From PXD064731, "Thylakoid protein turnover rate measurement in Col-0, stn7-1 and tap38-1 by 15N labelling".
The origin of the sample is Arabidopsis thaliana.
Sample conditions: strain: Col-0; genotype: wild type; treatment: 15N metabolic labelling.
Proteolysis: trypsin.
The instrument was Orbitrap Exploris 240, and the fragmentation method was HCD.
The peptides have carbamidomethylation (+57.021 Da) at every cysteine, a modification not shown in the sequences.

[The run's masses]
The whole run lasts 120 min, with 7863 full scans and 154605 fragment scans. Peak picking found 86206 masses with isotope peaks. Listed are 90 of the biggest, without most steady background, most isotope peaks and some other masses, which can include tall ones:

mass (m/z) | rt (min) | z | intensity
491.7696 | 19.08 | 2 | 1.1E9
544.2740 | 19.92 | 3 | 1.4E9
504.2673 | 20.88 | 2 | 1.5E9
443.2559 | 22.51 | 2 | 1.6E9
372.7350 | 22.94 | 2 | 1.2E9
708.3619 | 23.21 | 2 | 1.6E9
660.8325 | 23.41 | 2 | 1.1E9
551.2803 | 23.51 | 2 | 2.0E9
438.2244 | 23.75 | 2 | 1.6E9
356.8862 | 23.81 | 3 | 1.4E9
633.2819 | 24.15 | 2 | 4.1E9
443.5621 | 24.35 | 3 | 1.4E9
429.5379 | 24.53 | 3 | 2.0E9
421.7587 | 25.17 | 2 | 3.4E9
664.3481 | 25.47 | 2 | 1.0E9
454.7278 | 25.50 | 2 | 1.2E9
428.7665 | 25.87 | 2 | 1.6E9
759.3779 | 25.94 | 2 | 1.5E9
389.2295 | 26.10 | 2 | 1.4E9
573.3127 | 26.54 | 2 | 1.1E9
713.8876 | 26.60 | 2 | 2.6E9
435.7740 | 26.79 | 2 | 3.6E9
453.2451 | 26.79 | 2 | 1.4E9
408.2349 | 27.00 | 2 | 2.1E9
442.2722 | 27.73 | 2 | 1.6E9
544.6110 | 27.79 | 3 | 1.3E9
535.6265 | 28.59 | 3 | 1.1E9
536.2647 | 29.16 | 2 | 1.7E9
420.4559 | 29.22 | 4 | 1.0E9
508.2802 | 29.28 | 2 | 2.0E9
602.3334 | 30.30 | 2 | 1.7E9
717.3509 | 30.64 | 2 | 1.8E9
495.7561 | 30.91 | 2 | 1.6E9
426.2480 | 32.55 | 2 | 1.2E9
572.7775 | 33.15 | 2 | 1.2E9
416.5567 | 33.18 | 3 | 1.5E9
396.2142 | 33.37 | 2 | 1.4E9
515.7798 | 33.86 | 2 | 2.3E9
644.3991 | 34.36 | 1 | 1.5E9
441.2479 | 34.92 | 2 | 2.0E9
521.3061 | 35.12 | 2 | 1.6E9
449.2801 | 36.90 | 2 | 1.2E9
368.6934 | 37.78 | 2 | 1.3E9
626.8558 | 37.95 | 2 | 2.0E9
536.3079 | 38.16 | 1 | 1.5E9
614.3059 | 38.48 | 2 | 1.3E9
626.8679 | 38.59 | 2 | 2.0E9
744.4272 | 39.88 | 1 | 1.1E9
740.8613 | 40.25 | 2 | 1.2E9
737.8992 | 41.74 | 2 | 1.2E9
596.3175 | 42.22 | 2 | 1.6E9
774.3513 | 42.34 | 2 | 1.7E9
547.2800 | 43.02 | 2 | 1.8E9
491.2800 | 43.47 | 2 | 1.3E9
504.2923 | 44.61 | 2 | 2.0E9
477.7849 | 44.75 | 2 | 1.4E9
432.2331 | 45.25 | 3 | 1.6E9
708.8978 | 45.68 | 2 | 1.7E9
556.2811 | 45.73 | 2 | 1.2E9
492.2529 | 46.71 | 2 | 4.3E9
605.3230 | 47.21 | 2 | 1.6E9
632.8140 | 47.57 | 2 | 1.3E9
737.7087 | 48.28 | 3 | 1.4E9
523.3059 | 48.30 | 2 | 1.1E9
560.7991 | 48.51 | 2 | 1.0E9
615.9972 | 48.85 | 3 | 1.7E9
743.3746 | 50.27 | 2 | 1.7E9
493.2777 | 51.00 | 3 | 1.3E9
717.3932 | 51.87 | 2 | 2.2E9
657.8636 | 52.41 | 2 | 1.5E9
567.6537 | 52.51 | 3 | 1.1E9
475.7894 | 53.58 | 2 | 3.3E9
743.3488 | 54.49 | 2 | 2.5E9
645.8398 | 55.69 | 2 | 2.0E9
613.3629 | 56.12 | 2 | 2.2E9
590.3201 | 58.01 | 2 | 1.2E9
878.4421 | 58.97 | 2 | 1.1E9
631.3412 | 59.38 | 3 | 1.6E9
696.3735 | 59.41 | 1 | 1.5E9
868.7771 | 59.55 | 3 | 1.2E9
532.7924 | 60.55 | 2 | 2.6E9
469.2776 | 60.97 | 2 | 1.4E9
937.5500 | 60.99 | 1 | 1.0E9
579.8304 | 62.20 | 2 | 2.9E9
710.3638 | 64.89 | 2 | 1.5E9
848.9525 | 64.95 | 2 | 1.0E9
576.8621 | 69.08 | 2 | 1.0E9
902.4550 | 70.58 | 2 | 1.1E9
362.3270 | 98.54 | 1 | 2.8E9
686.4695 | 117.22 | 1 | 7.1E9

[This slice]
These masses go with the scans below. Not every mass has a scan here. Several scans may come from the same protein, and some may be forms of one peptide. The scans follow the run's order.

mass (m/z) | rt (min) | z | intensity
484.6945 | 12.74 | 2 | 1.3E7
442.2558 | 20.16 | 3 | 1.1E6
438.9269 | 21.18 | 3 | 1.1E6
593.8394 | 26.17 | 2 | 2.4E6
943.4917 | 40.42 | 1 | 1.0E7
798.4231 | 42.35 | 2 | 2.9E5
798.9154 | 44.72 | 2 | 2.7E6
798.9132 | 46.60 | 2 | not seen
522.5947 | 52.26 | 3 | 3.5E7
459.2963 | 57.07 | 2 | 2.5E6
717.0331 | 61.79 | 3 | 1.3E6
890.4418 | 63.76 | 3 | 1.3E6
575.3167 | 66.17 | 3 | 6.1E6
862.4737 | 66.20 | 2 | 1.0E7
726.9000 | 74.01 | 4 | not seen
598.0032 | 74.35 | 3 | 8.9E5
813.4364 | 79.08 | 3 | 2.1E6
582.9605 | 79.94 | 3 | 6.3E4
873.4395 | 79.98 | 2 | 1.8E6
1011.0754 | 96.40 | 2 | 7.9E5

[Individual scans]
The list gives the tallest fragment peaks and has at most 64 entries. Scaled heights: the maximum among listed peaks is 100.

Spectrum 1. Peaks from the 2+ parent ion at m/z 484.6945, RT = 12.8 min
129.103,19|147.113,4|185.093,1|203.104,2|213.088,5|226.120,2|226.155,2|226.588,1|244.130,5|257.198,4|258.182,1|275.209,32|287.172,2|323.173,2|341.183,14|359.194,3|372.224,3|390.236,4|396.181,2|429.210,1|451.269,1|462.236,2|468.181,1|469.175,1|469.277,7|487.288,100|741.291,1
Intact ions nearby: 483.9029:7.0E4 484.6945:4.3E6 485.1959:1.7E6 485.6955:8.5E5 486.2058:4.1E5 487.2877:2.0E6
Best candidate: unassigned

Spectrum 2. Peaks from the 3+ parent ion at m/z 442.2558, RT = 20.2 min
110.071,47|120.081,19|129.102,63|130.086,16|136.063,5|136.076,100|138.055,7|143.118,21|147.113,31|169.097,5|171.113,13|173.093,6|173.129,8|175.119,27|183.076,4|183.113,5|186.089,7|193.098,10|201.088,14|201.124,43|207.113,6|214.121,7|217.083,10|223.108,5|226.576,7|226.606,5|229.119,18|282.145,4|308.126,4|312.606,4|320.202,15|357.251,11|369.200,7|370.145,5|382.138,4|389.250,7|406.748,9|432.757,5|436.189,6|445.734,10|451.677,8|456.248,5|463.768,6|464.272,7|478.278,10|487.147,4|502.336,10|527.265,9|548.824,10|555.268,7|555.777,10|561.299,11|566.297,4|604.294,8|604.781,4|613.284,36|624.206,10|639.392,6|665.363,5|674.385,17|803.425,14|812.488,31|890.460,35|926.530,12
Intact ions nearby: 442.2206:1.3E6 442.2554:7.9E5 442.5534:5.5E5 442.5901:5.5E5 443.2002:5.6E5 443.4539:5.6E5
Best candidate: VEAVNPTKEPLK
Confidence: 90%
Next best: -
Protein: Probable plastid-lipid-associated protein 4, chloroplastic (PAP4, Q9LU85) (or a close relative)
Ions assigned: {"129.102": "y1-H2O+", "201.124": "a2+", "147.113": "y1+", "812.488": "y7+", "229.119": "b2+", "130.086": "y1-NH3+", "926.530": "y8+", "357.251": "y3+", "548.824": "y10++", "406.748": "y7++", "464.272": "y8++ isotope", "463.768": "y8++", "456.248": "int. PTKE", "282.145": "b3-H2O+"}

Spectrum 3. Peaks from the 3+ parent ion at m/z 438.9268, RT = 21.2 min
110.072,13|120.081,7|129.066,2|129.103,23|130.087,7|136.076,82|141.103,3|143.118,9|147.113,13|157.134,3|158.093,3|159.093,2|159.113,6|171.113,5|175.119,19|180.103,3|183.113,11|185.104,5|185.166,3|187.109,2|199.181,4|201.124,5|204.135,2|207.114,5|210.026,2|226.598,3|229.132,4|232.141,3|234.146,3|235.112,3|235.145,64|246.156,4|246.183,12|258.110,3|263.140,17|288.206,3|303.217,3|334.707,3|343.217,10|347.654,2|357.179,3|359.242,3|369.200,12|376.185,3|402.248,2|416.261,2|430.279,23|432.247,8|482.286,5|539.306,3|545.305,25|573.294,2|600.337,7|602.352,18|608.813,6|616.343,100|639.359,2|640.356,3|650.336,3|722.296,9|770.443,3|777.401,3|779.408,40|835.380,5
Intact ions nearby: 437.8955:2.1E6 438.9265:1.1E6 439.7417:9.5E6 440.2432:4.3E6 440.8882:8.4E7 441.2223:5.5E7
Best candidate: KKVDEIGLADVK
Confidence: 90%
Next best: -
Protein: Protein COFACTOR ASSEMBLY OF COMPLEX C SUBUNIT B CCB2, chloroplastic (CCB2, Q9FJ81)
Ions assigned: {"129.103": "b2++", "602.352": "y6+", "147.113": "y1+", "246.183": "y2+", "432.247": "y4+", "600.337": "b5+", "130.087": "y1-NH3+", "770.443": "b7+"}
Likely interfering peptide: FRECELIHGR (3+), giving y1+ 175.119, y2+ 232.141, y3+ 369.200, y4+ 482.286, b5+ 722.296, b6+ 835.380

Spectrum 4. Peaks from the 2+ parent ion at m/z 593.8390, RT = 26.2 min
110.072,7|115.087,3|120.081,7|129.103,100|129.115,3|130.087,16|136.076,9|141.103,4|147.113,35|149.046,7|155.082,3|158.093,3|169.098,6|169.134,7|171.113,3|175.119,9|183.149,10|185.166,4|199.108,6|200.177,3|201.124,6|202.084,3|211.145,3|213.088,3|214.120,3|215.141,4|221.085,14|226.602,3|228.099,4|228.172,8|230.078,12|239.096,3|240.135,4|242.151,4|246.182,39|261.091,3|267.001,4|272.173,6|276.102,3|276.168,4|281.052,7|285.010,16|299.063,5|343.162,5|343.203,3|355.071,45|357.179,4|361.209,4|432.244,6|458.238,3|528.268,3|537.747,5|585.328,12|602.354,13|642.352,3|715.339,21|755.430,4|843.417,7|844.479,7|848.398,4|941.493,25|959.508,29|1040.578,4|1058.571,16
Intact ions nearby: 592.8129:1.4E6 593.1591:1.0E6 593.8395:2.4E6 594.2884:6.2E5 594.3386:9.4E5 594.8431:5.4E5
Against scan 3, the neutral mass is about 128.10 Da lighter. Shared peaks include that scan's y1+, y2+, y4+ and y6+. Shifted by that mass: scan 3's b7+ to 642.352 (b6+ here).
Best candidate: KVDEIGLADVK
Confidence: 99%
Next best: -
Protein: Protein COFACTOR ASSEMBLY OF COMPLEX C SUBUNIT B CCB2, chloroplastic (CCB2, Q9FJ81)
Ions assigned: {"129.103": "y1-H2O+", "246.182": "y2+", "147.113": "y1+", "959.508": "y9+", "941.493": "b9+", "1058.571": "y10+", "130.087": "y1-NH3+", "602.354": "y6+", "585.328": "b5+", "228.172": "b2+", "844.479": "y8+", "432.244": "y4+", "361.209": "y3+", "1040.578": "b10+", "755.430": "b7+", "242.151": "int. GLA", "357.179": "int. GLAD", "642.352": "b6+", "343.203": "b3+", "211.145": "b2-NH3+", "200.177": "a2+"}

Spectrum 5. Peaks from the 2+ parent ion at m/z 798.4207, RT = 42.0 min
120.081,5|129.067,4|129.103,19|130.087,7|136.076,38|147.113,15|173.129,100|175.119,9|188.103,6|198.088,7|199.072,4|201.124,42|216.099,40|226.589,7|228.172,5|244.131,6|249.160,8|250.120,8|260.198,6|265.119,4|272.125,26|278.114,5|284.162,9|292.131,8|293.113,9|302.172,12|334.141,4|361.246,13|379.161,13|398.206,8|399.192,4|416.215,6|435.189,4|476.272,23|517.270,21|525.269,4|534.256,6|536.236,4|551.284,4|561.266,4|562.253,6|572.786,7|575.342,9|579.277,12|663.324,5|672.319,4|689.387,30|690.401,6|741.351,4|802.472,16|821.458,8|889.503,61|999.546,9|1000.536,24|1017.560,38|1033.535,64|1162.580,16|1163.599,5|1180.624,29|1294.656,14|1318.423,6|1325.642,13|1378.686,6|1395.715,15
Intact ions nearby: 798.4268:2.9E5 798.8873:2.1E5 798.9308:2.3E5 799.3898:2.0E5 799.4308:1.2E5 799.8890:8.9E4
Best candidate: SITNYQSINVDTLK
Confidence: 99%
Next best: -
Protein: Probable plastid-lipid-associated protein 4, chloroplastic (PAP4, Q9LU85)
Ions assigned: {"173.129": "a2+", "889.503": "y8+", "201.124": "b2+", "216.099": "int. TN", "136.076": "immonium Y", "1017.560": "y9+", "689.387": "y6+", "1180.624": "y10+", "1000.536": "y9-NH3+", "476.272": "y4+", "129.103": "y1-H2O+", "802.472": "y7+", "1395.715": "y12+", "147.113": "y1+", "1294.656": "y11+", "379.161": "int. TNY", "361.246": "y3+", "579.277": "b5+", "302.172": "b3+", "284.162": "b3-H2O+", "575.342": "y5+", "999.546": "y9-H2O+", "398.206": "b4-H2O+", "292.131": "int. YQ", "250.120": "int. NY-CO", "130.087": "y1-NH3+", "198.088": "int. TN-H2O", "416.215": "b4+", "1378.686": "y12-NH3+", "260.198": "y2+", "188.103": "int. TN-CO", "562.253": "b5-NH3+", "278.114": "int. NY", "1163.599": "y10-NH3+", "551.284": "a5+", "561.266": "b5-H2O+", "399.192": "b4-NH3+"}

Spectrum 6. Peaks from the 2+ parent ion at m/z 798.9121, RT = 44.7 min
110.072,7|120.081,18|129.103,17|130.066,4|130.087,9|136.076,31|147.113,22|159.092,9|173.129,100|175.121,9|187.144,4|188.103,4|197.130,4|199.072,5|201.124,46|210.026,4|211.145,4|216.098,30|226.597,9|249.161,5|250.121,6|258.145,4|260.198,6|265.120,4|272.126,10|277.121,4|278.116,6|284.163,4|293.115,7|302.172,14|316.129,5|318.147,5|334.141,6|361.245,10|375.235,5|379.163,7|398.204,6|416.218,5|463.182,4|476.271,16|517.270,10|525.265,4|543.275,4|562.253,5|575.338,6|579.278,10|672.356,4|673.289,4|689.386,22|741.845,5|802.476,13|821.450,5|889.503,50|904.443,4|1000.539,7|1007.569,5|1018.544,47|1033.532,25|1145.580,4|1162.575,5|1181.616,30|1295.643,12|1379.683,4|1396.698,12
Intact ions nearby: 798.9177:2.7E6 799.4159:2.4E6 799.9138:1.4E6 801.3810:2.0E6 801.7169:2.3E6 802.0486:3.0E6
Compared with scan 5, the neutral mass is about 0.98 Da heavier. The peaks in common include scan 5's y1+, y2+, y3+, y4+, y5+, y6+, y7+ and y8+. Moved by the same mass: scan 5's y9+ to 1018.544, y10+ to 1181.616, y11+ to 1295.643, y12+ to 1396.698.
Best candidate: SITNYQ(+0.98)SINVDTLK
Confidence: 99%
Next best: -
Protein: Probable plastid-lipid-associated protein 4, chloroplastic (PAP4, Q9LU85)
Ions assigned: {"173.129": "a2+", "889.503": "y8+", "1018.544": "y9+", "201.124": "b2+", "136.076": "immonium Y", "1181.616": "y10+", "216.098": "int. TN", "689.386": "y6+", "147.113": "y1+", "129.103": "y1-H2O+", "476.271": "y4+", "302.172": "b3+", "802.476": "y7+", "1396.698": "y12+", "1295.643": "y11+", "361.245": "y3+", "579.278": "b5+", "130.087": "y1-NH3+", "379.163": "int. TNY", "293.115": "int. YQ(+0.98)", "1000.539": "y9-H2O+", "250.121": "int. NY-CO", "575.338": "y5+", "260.198": "y2+", "398.204": "b4-H2O+", "278.116": "int. NY", "416.218": "b4+", "562.253": "b5-NH3+", "188.103": "int. TN-CO", "265.120": "int. YQ(+0.98)-CO", "284.163": "b3-H2O+", "1379.683": "y12-NH3+", "672.356": "y6-NH3+"}

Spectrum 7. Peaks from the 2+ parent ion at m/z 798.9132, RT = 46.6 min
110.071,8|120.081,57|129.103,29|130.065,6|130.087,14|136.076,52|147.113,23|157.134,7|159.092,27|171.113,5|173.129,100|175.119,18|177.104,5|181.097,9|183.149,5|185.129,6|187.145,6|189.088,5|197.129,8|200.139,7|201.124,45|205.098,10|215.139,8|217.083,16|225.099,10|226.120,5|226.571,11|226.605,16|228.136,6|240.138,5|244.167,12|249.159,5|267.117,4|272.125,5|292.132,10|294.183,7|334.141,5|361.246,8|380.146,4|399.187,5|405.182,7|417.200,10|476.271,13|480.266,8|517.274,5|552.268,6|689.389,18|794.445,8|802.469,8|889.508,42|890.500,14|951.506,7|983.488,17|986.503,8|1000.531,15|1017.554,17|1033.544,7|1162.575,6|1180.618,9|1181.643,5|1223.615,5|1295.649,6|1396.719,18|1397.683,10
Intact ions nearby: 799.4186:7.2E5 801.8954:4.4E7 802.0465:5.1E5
Same precursor as scan 6, but 2 min later. A modification may sit on another residue here, which would move the fragments between the two sites. Recurring here: that scan's y1+, y3+, y4+, y6+, y7+, y8+, y11+ and y12+.
Best candidate: SITN(+0.98)YQSINVDTLK
Confidence: 99%
Next best: -
Protein: Probable plastid-lipid-associated protein 4, chloroplastic (PAP4, Q9LU85)
Ions assigned: {"173.129": "a2+", "136.076": "immonium Y", "201.124": "b2+", "889.508": "y8+", "129.103": "y1-H2O+", "147.113": "y1+", "689.389": "y6+", "1396.719": "y12+", "1017.554": "y9+", "217.083": "int. TN(+0.98)", "1000.531": "y9-NH3+", "130.087": "y1-NH3+", "476.271": "y4+", "292.132": "int. YQ", "417.200": "b4+", "1180.618": "y10+", "802.469": "y7+", "215.139": "int. IT", "197.129": "int. IT-H2O", "361.246": "y3+", "200.139": "int. IN-CO", "1295.649": "y11+", "228.136": "int. IN", "187.145": "int. IT-CO", "399.187": "b4-H2O+", "189.088": "int. TN(+0.98)-CO", "380.146": "int. TN(+0.98)Y"}

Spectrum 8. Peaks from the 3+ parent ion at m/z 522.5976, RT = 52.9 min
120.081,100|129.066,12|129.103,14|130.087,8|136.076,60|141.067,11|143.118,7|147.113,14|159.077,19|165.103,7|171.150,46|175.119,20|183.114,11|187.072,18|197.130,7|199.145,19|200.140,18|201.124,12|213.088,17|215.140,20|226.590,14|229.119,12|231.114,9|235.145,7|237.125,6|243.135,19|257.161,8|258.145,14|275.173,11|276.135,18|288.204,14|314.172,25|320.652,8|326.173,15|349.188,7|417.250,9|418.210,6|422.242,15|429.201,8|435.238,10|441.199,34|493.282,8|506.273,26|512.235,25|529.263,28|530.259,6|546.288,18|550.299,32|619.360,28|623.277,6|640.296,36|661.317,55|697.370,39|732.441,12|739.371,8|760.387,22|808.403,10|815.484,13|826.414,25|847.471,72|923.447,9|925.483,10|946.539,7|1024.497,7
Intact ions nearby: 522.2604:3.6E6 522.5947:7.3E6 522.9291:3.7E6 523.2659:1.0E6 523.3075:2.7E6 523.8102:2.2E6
Best candidate: GELEITYVDEELR
Confidence: 99%
Next best: -
Protein: Probable plastid-lipid-associated protein 4, chloroplastic (PAP4, Q9LU85) (or a close relative)
Ions assigned: {"136.076": "immonium Y", "661.317": "y5+", "529.263": "y4-NH3+", "760.387": "y6+", "175.119": "y1+", "159.077": "a2+", "546.288": "y4+", "187.072": "b2+", "288.204": "y2+", "923.447": "y7+", "417.250": "y3+", "429.201": "b4+", "1024.497": "y8+"}
Likely interfering peptide: VVDLLAPYR (2+), giving b2+ 199.145, b3+ 314.172, y3+ 435.238, y4+ 506.273, y5+ 619.360, y6+ 732.441, y7+ 847.471, y8+ 946.539

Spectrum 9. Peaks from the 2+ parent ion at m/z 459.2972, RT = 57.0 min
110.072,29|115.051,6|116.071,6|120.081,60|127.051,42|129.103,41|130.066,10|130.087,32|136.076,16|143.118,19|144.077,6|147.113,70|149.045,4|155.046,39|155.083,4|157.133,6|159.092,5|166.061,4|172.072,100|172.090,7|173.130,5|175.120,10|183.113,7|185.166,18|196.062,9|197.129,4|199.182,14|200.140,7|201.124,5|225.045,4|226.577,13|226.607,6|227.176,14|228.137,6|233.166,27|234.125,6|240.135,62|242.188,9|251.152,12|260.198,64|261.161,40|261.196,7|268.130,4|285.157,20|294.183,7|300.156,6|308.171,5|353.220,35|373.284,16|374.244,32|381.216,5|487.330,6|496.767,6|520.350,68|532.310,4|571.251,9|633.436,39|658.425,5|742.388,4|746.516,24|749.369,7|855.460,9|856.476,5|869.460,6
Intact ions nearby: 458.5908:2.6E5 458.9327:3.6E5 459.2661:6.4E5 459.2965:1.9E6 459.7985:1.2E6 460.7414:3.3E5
Best candidate: GNLLFILK
Confidence: 99%
Next best: -
Protein: a variant or close relative of Probable plastid-lipid-associated protein 4, chloroplastic (PAP4, Q9LU85)
Ions assigned: {"172.072": "b2+", "147.113": "y1+", "520.350": "y4+", "260.198": "y2+", "120.081": "immonium F", "129.103": "y1-H2O+", "261.161": "int. LF", "155.046": "b2-NH3+", "633.436": "y5+", "374.244": "int. LLF", "130.087": "y1-NH3+", "233.166": "int. LF-CO", "746.516": "y6+", "285.157": "b3+", "373.284": "y3+", "227.176": "int. LL", "199.182": "int. LL-CO", "242.188": "y2-H2O+", "200.140": "int. NL-CO", "144.077": "a2+", "487.330": "int. LLFI", "228.137": "int. NL", "381.216": "b4-NH3+", "268.130": "b3-NH3+"}

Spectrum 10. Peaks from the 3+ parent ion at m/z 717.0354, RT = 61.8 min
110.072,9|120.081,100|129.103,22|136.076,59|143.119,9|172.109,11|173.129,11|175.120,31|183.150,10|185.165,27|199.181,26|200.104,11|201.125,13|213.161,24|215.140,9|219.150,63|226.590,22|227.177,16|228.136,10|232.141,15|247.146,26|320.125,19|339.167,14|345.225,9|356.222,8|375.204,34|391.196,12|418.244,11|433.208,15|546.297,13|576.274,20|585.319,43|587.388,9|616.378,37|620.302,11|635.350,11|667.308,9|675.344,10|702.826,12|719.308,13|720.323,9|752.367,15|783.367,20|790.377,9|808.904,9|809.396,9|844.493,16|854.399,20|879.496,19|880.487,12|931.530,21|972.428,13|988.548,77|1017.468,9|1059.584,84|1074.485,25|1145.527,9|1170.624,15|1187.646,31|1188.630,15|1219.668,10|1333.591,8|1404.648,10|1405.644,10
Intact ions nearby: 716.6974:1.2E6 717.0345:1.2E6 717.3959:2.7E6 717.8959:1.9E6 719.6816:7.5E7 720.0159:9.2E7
Best candidate: VNGFLLVASTAGYAYSDKDR at M+2
Confidence: 65%
Next best: VN(+0.98)GFLLVASTAGYAYSDKDR at M+1 35%
Protein: Protein COFACTOR ASSEMBLY OF COMPLEX C SUBUNIT B CCB2, chloroplastic (CCB2, Q9FJ81)
Ions assigned, taking the likeliest candidate: {"120.081": "immonium F", "136.076": "immonium Y", "175.120": "y1+", "1074.485": "y9+", "854.399": "y7+", "783.367": "y6+", "752.367": "y14++", "702.826": "y13++", "418.244": "y3+", "620.302": "y5+", "1405.644": "y13+ isotope", "1404.648": "y13+", "808.904": "y15++", "1017.468": "y8+", "1145.527": "y10+", "667.308": "y12++"}

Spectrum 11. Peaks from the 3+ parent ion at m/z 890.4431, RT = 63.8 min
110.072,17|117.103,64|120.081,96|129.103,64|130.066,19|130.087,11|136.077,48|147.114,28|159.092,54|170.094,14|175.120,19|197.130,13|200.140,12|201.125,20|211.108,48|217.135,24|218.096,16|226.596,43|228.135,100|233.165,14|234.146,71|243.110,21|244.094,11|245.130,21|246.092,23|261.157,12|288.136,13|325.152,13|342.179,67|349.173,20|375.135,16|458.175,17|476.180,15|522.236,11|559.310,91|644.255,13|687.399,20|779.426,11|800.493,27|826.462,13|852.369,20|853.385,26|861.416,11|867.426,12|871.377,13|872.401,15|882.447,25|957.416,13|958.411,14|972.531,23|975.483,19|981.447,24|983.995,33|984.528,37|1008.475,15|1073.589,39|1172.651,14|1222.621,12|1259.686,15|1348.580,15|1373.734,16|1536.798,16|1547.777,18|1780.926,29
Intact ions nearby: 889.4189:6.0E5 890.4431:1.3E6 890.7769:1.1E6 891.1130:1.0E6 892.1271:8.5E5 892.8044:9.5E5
Best candidate: VQNMETWPFYNSVTGDIKPLN(+0.98)SK
Confidence: 99%
Next best: -
Protein: Probable plastid-lipid-associated protein 4, chloroplastic (PAP4, Q9LU85)
Ions assigned: {"228.135": "b2+", "120.081": "immonium F", "559.310": "y5+", "234.146": "y2+", "342.179": "b3+", "129.103": "y1-H2O+", "159.092": "immonium W", "136.077": "immonium Y", "211.108": "b2-NH3+", "1073.589": "y10+", "983.995": "y17++", "1780.926": "y16+", "147.114": "y1+", "800.493": "y7+", "882.447": "y16-NH3++", "217.135": "int. PF-CO", "972.531": "y9+", "246.092": "int. NM", "243.110": "int. QN", "245.130": "int. PF", "687.399": "y6+", "201.125": "int. VT", "349.173": "y3+", "975.483": "y17-NH3++", "218.096": "int. NM-CO", "375.135": "int. NME", "1536.798": "y14+", "1373.734": "y13+", "1259.686": "y12+", "476.180": "int. NMET", "1172.651": "y11+", "288.136": "int. TW", "325.152": "b3-NH3+", "871.377": "b7-H2O+", "200.140": "a2+", "522.236": "int. PFYN", "130.087": "y1-NH3+"}

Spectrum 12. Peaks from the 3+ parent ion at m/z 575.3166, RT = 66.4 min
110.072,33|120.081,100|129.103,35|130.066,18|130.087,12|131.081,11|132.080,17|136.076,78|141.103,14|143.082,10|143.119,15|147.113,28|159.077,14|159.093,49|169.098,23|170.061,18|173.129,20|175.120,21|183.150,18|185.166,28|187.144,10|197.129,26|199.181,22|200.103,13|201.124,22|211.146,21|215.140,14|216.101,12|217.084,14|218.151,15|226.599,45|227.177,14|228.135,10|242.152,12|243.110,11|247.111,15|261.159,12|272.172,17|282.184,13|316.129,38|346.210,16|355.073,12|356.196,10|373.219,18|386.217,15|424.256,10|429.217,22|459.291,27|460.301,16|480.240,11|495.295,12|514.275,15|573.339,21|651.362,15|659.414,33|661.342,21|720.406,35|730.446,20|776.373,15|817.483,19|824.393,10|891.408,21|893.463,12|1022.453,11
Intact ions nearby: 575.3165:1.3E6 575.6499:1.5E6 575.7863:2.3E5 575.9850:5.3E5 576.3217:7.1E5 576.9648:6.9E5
Best candidate: WELIYTTSASILQAK
Confidence: 99%
Next best: -
Protein: Probable plastid-lipid-associated protein 4, chloroplastic (PAP4, Q9LU85)
Ions assigned: {"136.076": "immonium Y", "159.093": "immonium W", "316.129": "b2+", "129.103": "y1-H2O+", "659.414": "y6+", "147.113": "y1+", "459.291": "y4+", "429.217": "b3+", "201.124": "y2-NH3+", "730.446": "y7+", "817.483": "y8+", "346.210": "y3+", "218.151": "y2+", "130.087": "y1-NH3+"}

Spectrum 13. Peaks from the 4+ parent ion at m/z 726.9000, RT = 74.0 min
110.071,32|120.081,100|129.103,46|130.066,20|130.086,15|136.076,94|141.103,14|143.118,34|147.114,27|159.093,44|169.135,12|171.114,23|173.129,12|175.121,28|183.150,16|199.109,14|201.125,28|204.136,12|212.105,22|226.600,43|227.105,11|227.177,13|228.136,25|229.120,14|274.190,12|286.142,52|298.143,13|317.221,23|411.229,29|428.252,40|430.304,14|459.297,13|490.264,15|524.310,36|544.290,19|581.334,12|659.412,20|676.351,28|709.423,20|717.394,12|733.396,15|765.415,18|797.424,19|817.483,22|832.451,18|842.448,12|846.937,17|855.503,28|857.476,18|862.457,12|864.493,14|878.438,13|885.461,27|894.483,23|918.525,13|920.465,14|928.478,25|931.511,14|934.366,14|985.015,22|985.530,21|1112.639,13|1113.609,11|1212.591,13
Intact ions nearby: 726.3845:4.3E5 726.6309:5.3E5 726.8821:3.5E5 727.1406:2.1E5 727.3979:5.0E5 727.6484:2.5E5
Relative to scan 12, this peptide measures about 1180.64 Da heavier. Shared peaks include scan 12's y1+, y4+, y6+ and y8+.
Best candidate: EPLKSDLVNGKWELIYTTSASILQAK
Confidence: 90%
Next best: -
Protein: Probable plastid-lipid-associated protein 4, chloroplastic (PAP4, Q9LU85)
Ions assigned: {"136.076": "immonium Y", "129.103": "y1-H2O+", "159.093": "immonium W", "201.125": "y2-NH3+", "147.114": "y1+", "817.483": "y8+", "985.015": "b17-H2O++", "985.530": "b17-NH3++", "659.412": "y6+", "765.415": "b7-H2O+", "490.264": "b9-NH3++", "130.086": "y1-NH3+", "864.493": "b8-H2O+", "199.109": "a2+", "459.297": "y4+", "918.525": "y9+", "862.457": "y15++", "227.105": "b2+"}

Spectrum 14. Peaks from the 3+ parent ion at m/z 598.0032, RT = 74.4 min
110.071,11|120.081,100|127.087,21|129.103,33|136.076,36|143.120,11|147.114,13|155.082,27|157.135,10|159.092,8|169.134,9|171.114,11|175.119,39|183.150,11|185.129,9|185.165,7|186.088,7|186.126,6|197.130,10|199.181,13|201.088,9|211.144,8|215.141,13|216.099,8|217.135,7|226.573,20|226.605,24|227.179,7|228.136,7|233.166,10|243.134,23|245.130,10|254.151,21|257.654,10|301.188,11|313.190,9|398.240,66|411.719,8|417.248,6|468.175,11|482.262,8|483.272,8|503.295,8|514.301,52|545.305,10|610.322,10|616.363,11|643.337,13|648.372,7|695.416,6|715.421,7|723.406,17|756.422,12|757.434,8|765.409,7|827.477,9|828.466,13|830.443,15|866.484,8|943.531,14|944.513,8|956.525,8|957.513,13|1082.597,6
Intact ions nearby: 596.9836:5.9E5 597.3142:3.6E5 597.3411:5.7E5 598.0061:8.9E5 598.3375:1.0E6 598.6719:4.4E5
Best candidate: (-17.03)-QLKQELLEAIEPLER
Confidence: 99%
Next best: -
Protein: Probable plastid-lipid-associated protein 4, chloroplastic (PAP4, Q9LU85)
Ions assigned: {"514.301": "y4+", "175.119": "y1+", "723.406": "b6+", "643.337": "y5+", "756.422": "y6+", "610.322": "b5+", "197.130": "a2+", "257.654": "y4++", "483.272": "b8++", "417.248": "y3+", "695.416": "a6+"}

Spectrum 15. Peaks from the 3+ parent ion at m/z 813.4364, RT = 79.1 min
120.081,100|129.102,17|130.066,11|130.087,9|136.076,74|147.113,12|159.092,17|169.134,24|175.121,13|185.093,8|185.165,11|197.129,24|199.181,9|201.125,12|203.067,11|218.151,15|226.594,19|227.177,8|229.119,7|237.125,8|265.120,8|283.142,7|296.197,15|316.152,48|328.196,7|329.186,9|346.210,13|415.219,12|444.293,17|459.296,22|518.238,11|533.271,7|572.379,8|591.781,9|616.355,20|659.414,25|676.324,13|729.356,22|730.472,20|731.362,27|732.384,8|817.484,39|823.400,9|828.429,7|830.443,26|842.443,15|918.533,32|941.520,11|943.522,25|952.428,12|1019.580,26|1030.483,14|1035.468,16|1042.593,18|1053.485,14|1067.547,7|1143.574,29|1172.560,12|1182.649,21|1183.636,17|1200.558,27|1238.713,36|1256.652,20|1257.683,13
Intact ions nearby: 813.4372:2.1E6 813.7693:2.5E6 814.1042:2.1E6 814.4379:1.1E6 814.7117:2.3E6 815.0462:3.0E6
Compared with scan 13, the neutral mass is about 466.28 Da lighter. Recurring here: scan 13's y1+, y4+, y6+, y8+ and y9+.
Best candidate: SDLVN(+0.98)GKWELIYTTSASILQAK
Confidence: 90%
Next best: -
Protein: Probable plastid-lipid-associated protein 4, chloroplastic (PAP4, Q9LU85)
Ions assigned: {"136.076": "immonium Y", "316.152": "b3+", "817.484": "y8+", "918.533": "y9+", "1143.574": "b10+", "1019.580": "y10+", "659.414": "y6+", "459.296": "y4+", "1182.649": "y11+", "1256.652": "b11+", "129.102": "y1-H2O+", "159.092": "immonium W", "218.151": "y2+", "1030.483": "b9+", "346.210": "y3+", "147.113": "y1+", "201.125": "y2-NH3+", "415.219": "b4+", "203.067": "b2+", "130.087": "y1-NH3+", "329.186": "y3-NH3+", "572.379": "y5+"}

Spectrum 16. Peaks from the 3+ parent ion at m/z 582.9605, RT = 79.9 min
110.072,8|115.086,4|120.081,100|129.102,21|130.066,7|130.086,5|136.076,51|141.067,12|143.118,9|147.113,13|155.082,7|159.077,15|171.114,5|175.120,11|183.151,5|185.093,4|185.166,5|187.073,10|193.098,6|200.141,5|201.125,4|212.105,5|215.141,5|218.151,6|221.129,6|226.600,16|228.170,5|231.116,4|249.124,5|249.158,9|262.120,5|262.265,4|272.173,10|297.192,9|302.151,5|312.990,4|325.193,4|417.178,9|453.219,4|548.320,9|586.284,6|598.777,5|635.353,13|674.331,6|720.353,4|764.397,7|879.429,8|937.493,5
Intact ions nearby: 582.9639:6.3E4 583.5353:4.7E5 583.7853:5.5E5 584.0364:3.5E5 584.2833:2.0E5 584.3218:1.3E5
Best candidate: FTFGIPGFDESYLPR at M+1
Confidence: 99%
Next best: -
Protein: Protein COFACTOR ASSEMBLY OF COMPLEX C SUBUNIT B CCB2, chloroplastic (CCB2, Q9FJ81)
Ions assigned: {"120.081": "immonium F", "136.076": "immonium Y", "635.353": "y5+", "175.120": "y1+", "272.173": "y2+", "143.118": "int. GI-CO", "548.320": "y4+", "417.178": "int. PGFD", "879.429": "y7+", "764.397": "y6+", "155.082": "int. PG", "221.129": "a2+", "302.151": "int. PGF", "249.124": "b2+", "171.114": "int. GI", "231.116": "b2-H2O+", "453.219": "b4+"}

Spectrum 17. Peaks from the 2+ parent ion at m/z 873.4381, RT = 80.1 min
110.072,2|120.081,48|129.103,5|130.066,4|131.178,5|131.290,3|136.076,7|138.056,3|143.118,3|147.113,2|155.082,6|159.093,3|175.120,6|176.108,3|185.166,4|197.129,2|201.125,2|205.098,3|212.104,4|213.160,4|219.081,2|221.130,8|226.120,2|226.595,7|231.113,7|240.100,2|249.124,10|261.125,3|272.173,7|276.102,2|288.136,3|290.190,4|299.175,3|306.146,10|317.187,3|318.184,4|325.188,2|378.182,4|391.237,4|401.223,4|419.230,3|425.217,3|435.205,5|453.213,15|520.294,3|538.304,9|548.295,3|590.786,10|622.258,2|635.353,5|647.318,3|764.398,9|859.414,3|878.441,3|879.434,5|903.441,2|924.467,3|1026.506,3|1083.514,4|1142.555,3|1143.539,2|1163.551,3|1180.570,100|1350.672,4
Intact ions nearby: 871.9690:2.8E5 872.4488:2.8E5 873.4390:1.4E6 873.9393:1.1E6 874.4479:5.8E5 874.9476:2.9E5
Best candidate: FTFGIPGFDESYLPR
Confidence: 99%
Next best: -
Protein: Protein COFACTOR ASSEMBLY OF COMPLEX C SUBUNIT B CCB2, chloroplastic (CCB2, Q9FJ81)
Ions assigned: {"1180.570": "y10+", "120.081": "immonium F", "453.213": "b4+", "590.786": "y10++", "249.124": "b2+", "306.146": "int. TFG", "764.398": "y6+", "221.130": "a2+", "136.076": "immonium Y", "231.113": "b2-H2O+", "272.173": "y2+", "155.082": "int. PG", "175.120": "y1+", "435.205": "b4-H2O+", "635.353": "y5+", "1083.514": "y9+", "378.182": "b3-H2O+", "318.184": "int. FGI", "1350.672": "y12+", "419.230": "int. TFGI", "425.217": "a4+", "205.098": "int. FG", "1163.551": "y10-NH3+", "288.136": "int. TFG-H2O", "325.188": "int. GIPG"}

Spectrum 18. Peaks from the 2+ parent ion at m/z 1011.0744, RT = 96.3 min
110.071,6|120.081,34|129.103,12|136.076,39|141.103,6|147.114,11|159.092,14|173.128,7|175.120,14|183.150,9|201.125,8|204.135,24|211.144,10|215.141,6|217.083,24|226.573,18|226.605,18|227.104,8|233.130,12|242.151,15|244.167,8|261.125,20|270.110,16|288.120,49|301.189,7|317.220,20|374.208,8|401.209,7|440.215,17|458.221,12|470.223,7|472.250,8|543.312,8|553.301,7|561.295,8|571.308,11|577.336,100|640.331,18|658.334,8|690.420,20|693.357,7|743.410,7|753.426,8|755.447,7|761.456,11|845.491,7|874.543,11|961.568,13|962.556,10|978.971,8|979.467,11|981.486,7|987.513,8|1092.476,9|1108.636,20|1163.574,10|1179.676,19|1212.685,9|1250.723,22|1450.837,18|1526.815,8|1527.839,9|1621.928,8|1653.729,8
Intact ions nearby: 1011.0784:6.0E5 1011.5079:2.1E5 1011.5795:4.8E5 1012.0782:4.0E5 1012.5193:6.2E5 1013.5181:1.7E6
Best candidate: SEALGLSLAAFSIALPYIGK
Confidence: 99%
Next best: -
Protein: Protein COFACTOR ASSEMBLY OF COMPLEX C SUBUNIT B CCB2, chloroplastic (CCB2, Q9FJ81)
Ions assigned: {"577.336": "y5+", "288.120": "b3+", "136.076": "immonium Y", "120.081": "immonium F", "204.135": "y2+", "217.083": "b2+", "1250.723": "y12+", "690.420": "y6+", "317.220": "y3+", "1108.636": "y10+", "261.125": "int. PY", "1179.676": "y11+", "1450.837": "y14+", "640.331": "b7-H2O+", "440.215": "b5-H2O+", "270.110": "b3-H2O+", "242.151": "int. ALG", "961.568": "y9+", "129.103": "y1-H2O+", "233.130": "int. PY-CO", "458.221": "b5+", "874.543": "y8+", "147.114": "y1+", "761.456": "y7+", "571.308": "b6+", "211.144": "int. LP", "183.150": "int. LP-CO", "543.312": "a6+", "658.334": "b7+", "753.426": "b8-H2O+", "374.208": "int. LPY", "201.125": "int. LS", "553.301": "b6-H2O+", "173.128": "int. LS-CO", "401.209": "b4+"}

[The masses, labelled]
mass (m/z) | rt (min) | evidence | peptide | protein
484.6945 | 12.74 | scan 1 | not assigned | -
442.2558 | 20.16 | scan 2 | VEAVNPTKEPLK | PAP4 (or a close relative)
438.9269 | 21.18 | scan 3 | KKVDEIGLADVK | CCB2
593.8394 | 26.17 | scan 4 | KVDEIGLADVK | CCB2
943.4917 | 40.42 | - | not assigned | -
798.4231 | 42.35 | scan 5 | SITNYQSINVDTLK | PAP4
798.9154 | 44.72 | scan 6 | SITNYQ(+0.98)SINVDTLK | PAP4
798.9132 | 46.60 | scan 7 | SITN(+0.98)YQSINVDTLK | PAP4
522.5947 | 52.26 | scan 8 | GELEITYVDEELR | PAP4 (or a close relative)
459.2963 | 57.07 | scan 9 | GNLLFILK | a variant or close relative of PAP4
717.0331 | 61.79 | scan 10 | VNGFLLVASTAGYAYSDKDR at M+2 (uncertain) | CCB2
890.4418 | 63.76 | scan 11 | VQNMETWPFYNSVTGDIKPLN(+0.98)SK | PAP4
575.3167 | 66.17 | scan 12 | WELIYTTSASILQAK | PAP4
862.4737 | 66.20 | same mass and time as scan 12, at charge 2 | WELIYTTSASILQAK | PAP4
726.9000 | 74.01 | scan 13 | EPLKSDLVNGKWELIYTTSASILQAK | PAP4
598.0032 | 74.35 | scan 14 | (-17.03)-QLKQELLEAIEPLER | PAP4
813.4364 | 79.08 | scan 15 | SDLVN(+0.98)GKWELIYTTSASILQAK | PAP4
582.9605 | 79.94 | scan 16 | FTFGIPGFDESYLPR at M+1 | CCB2
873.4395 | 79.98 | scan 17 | FTFGIPGFDESYLPR | CCB2
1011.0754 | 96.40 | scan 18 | SEALGLSLAAFSIALPYIGK | CCB2

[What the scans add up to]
- Scans 2, 5, 6, 7, 8, 9, 11, 12, 13, 14 and 15: 9 peptides of Probable plastid-lipid-associated protein 4, chloroplastic (PAP4, Q9LU85) or of its close relatives.
- Scans 3, 4, 10, 16, 17 and 18: 5 peptides of Protein COFACTOR ASSEMBLY OF COMPLEX C SUBUNIT B CCB2, chloroplastic (CCB2, Q9FJ81). These scans cover residues 51-65, 93-112, 193-204 and 244-263 of its 275 residues.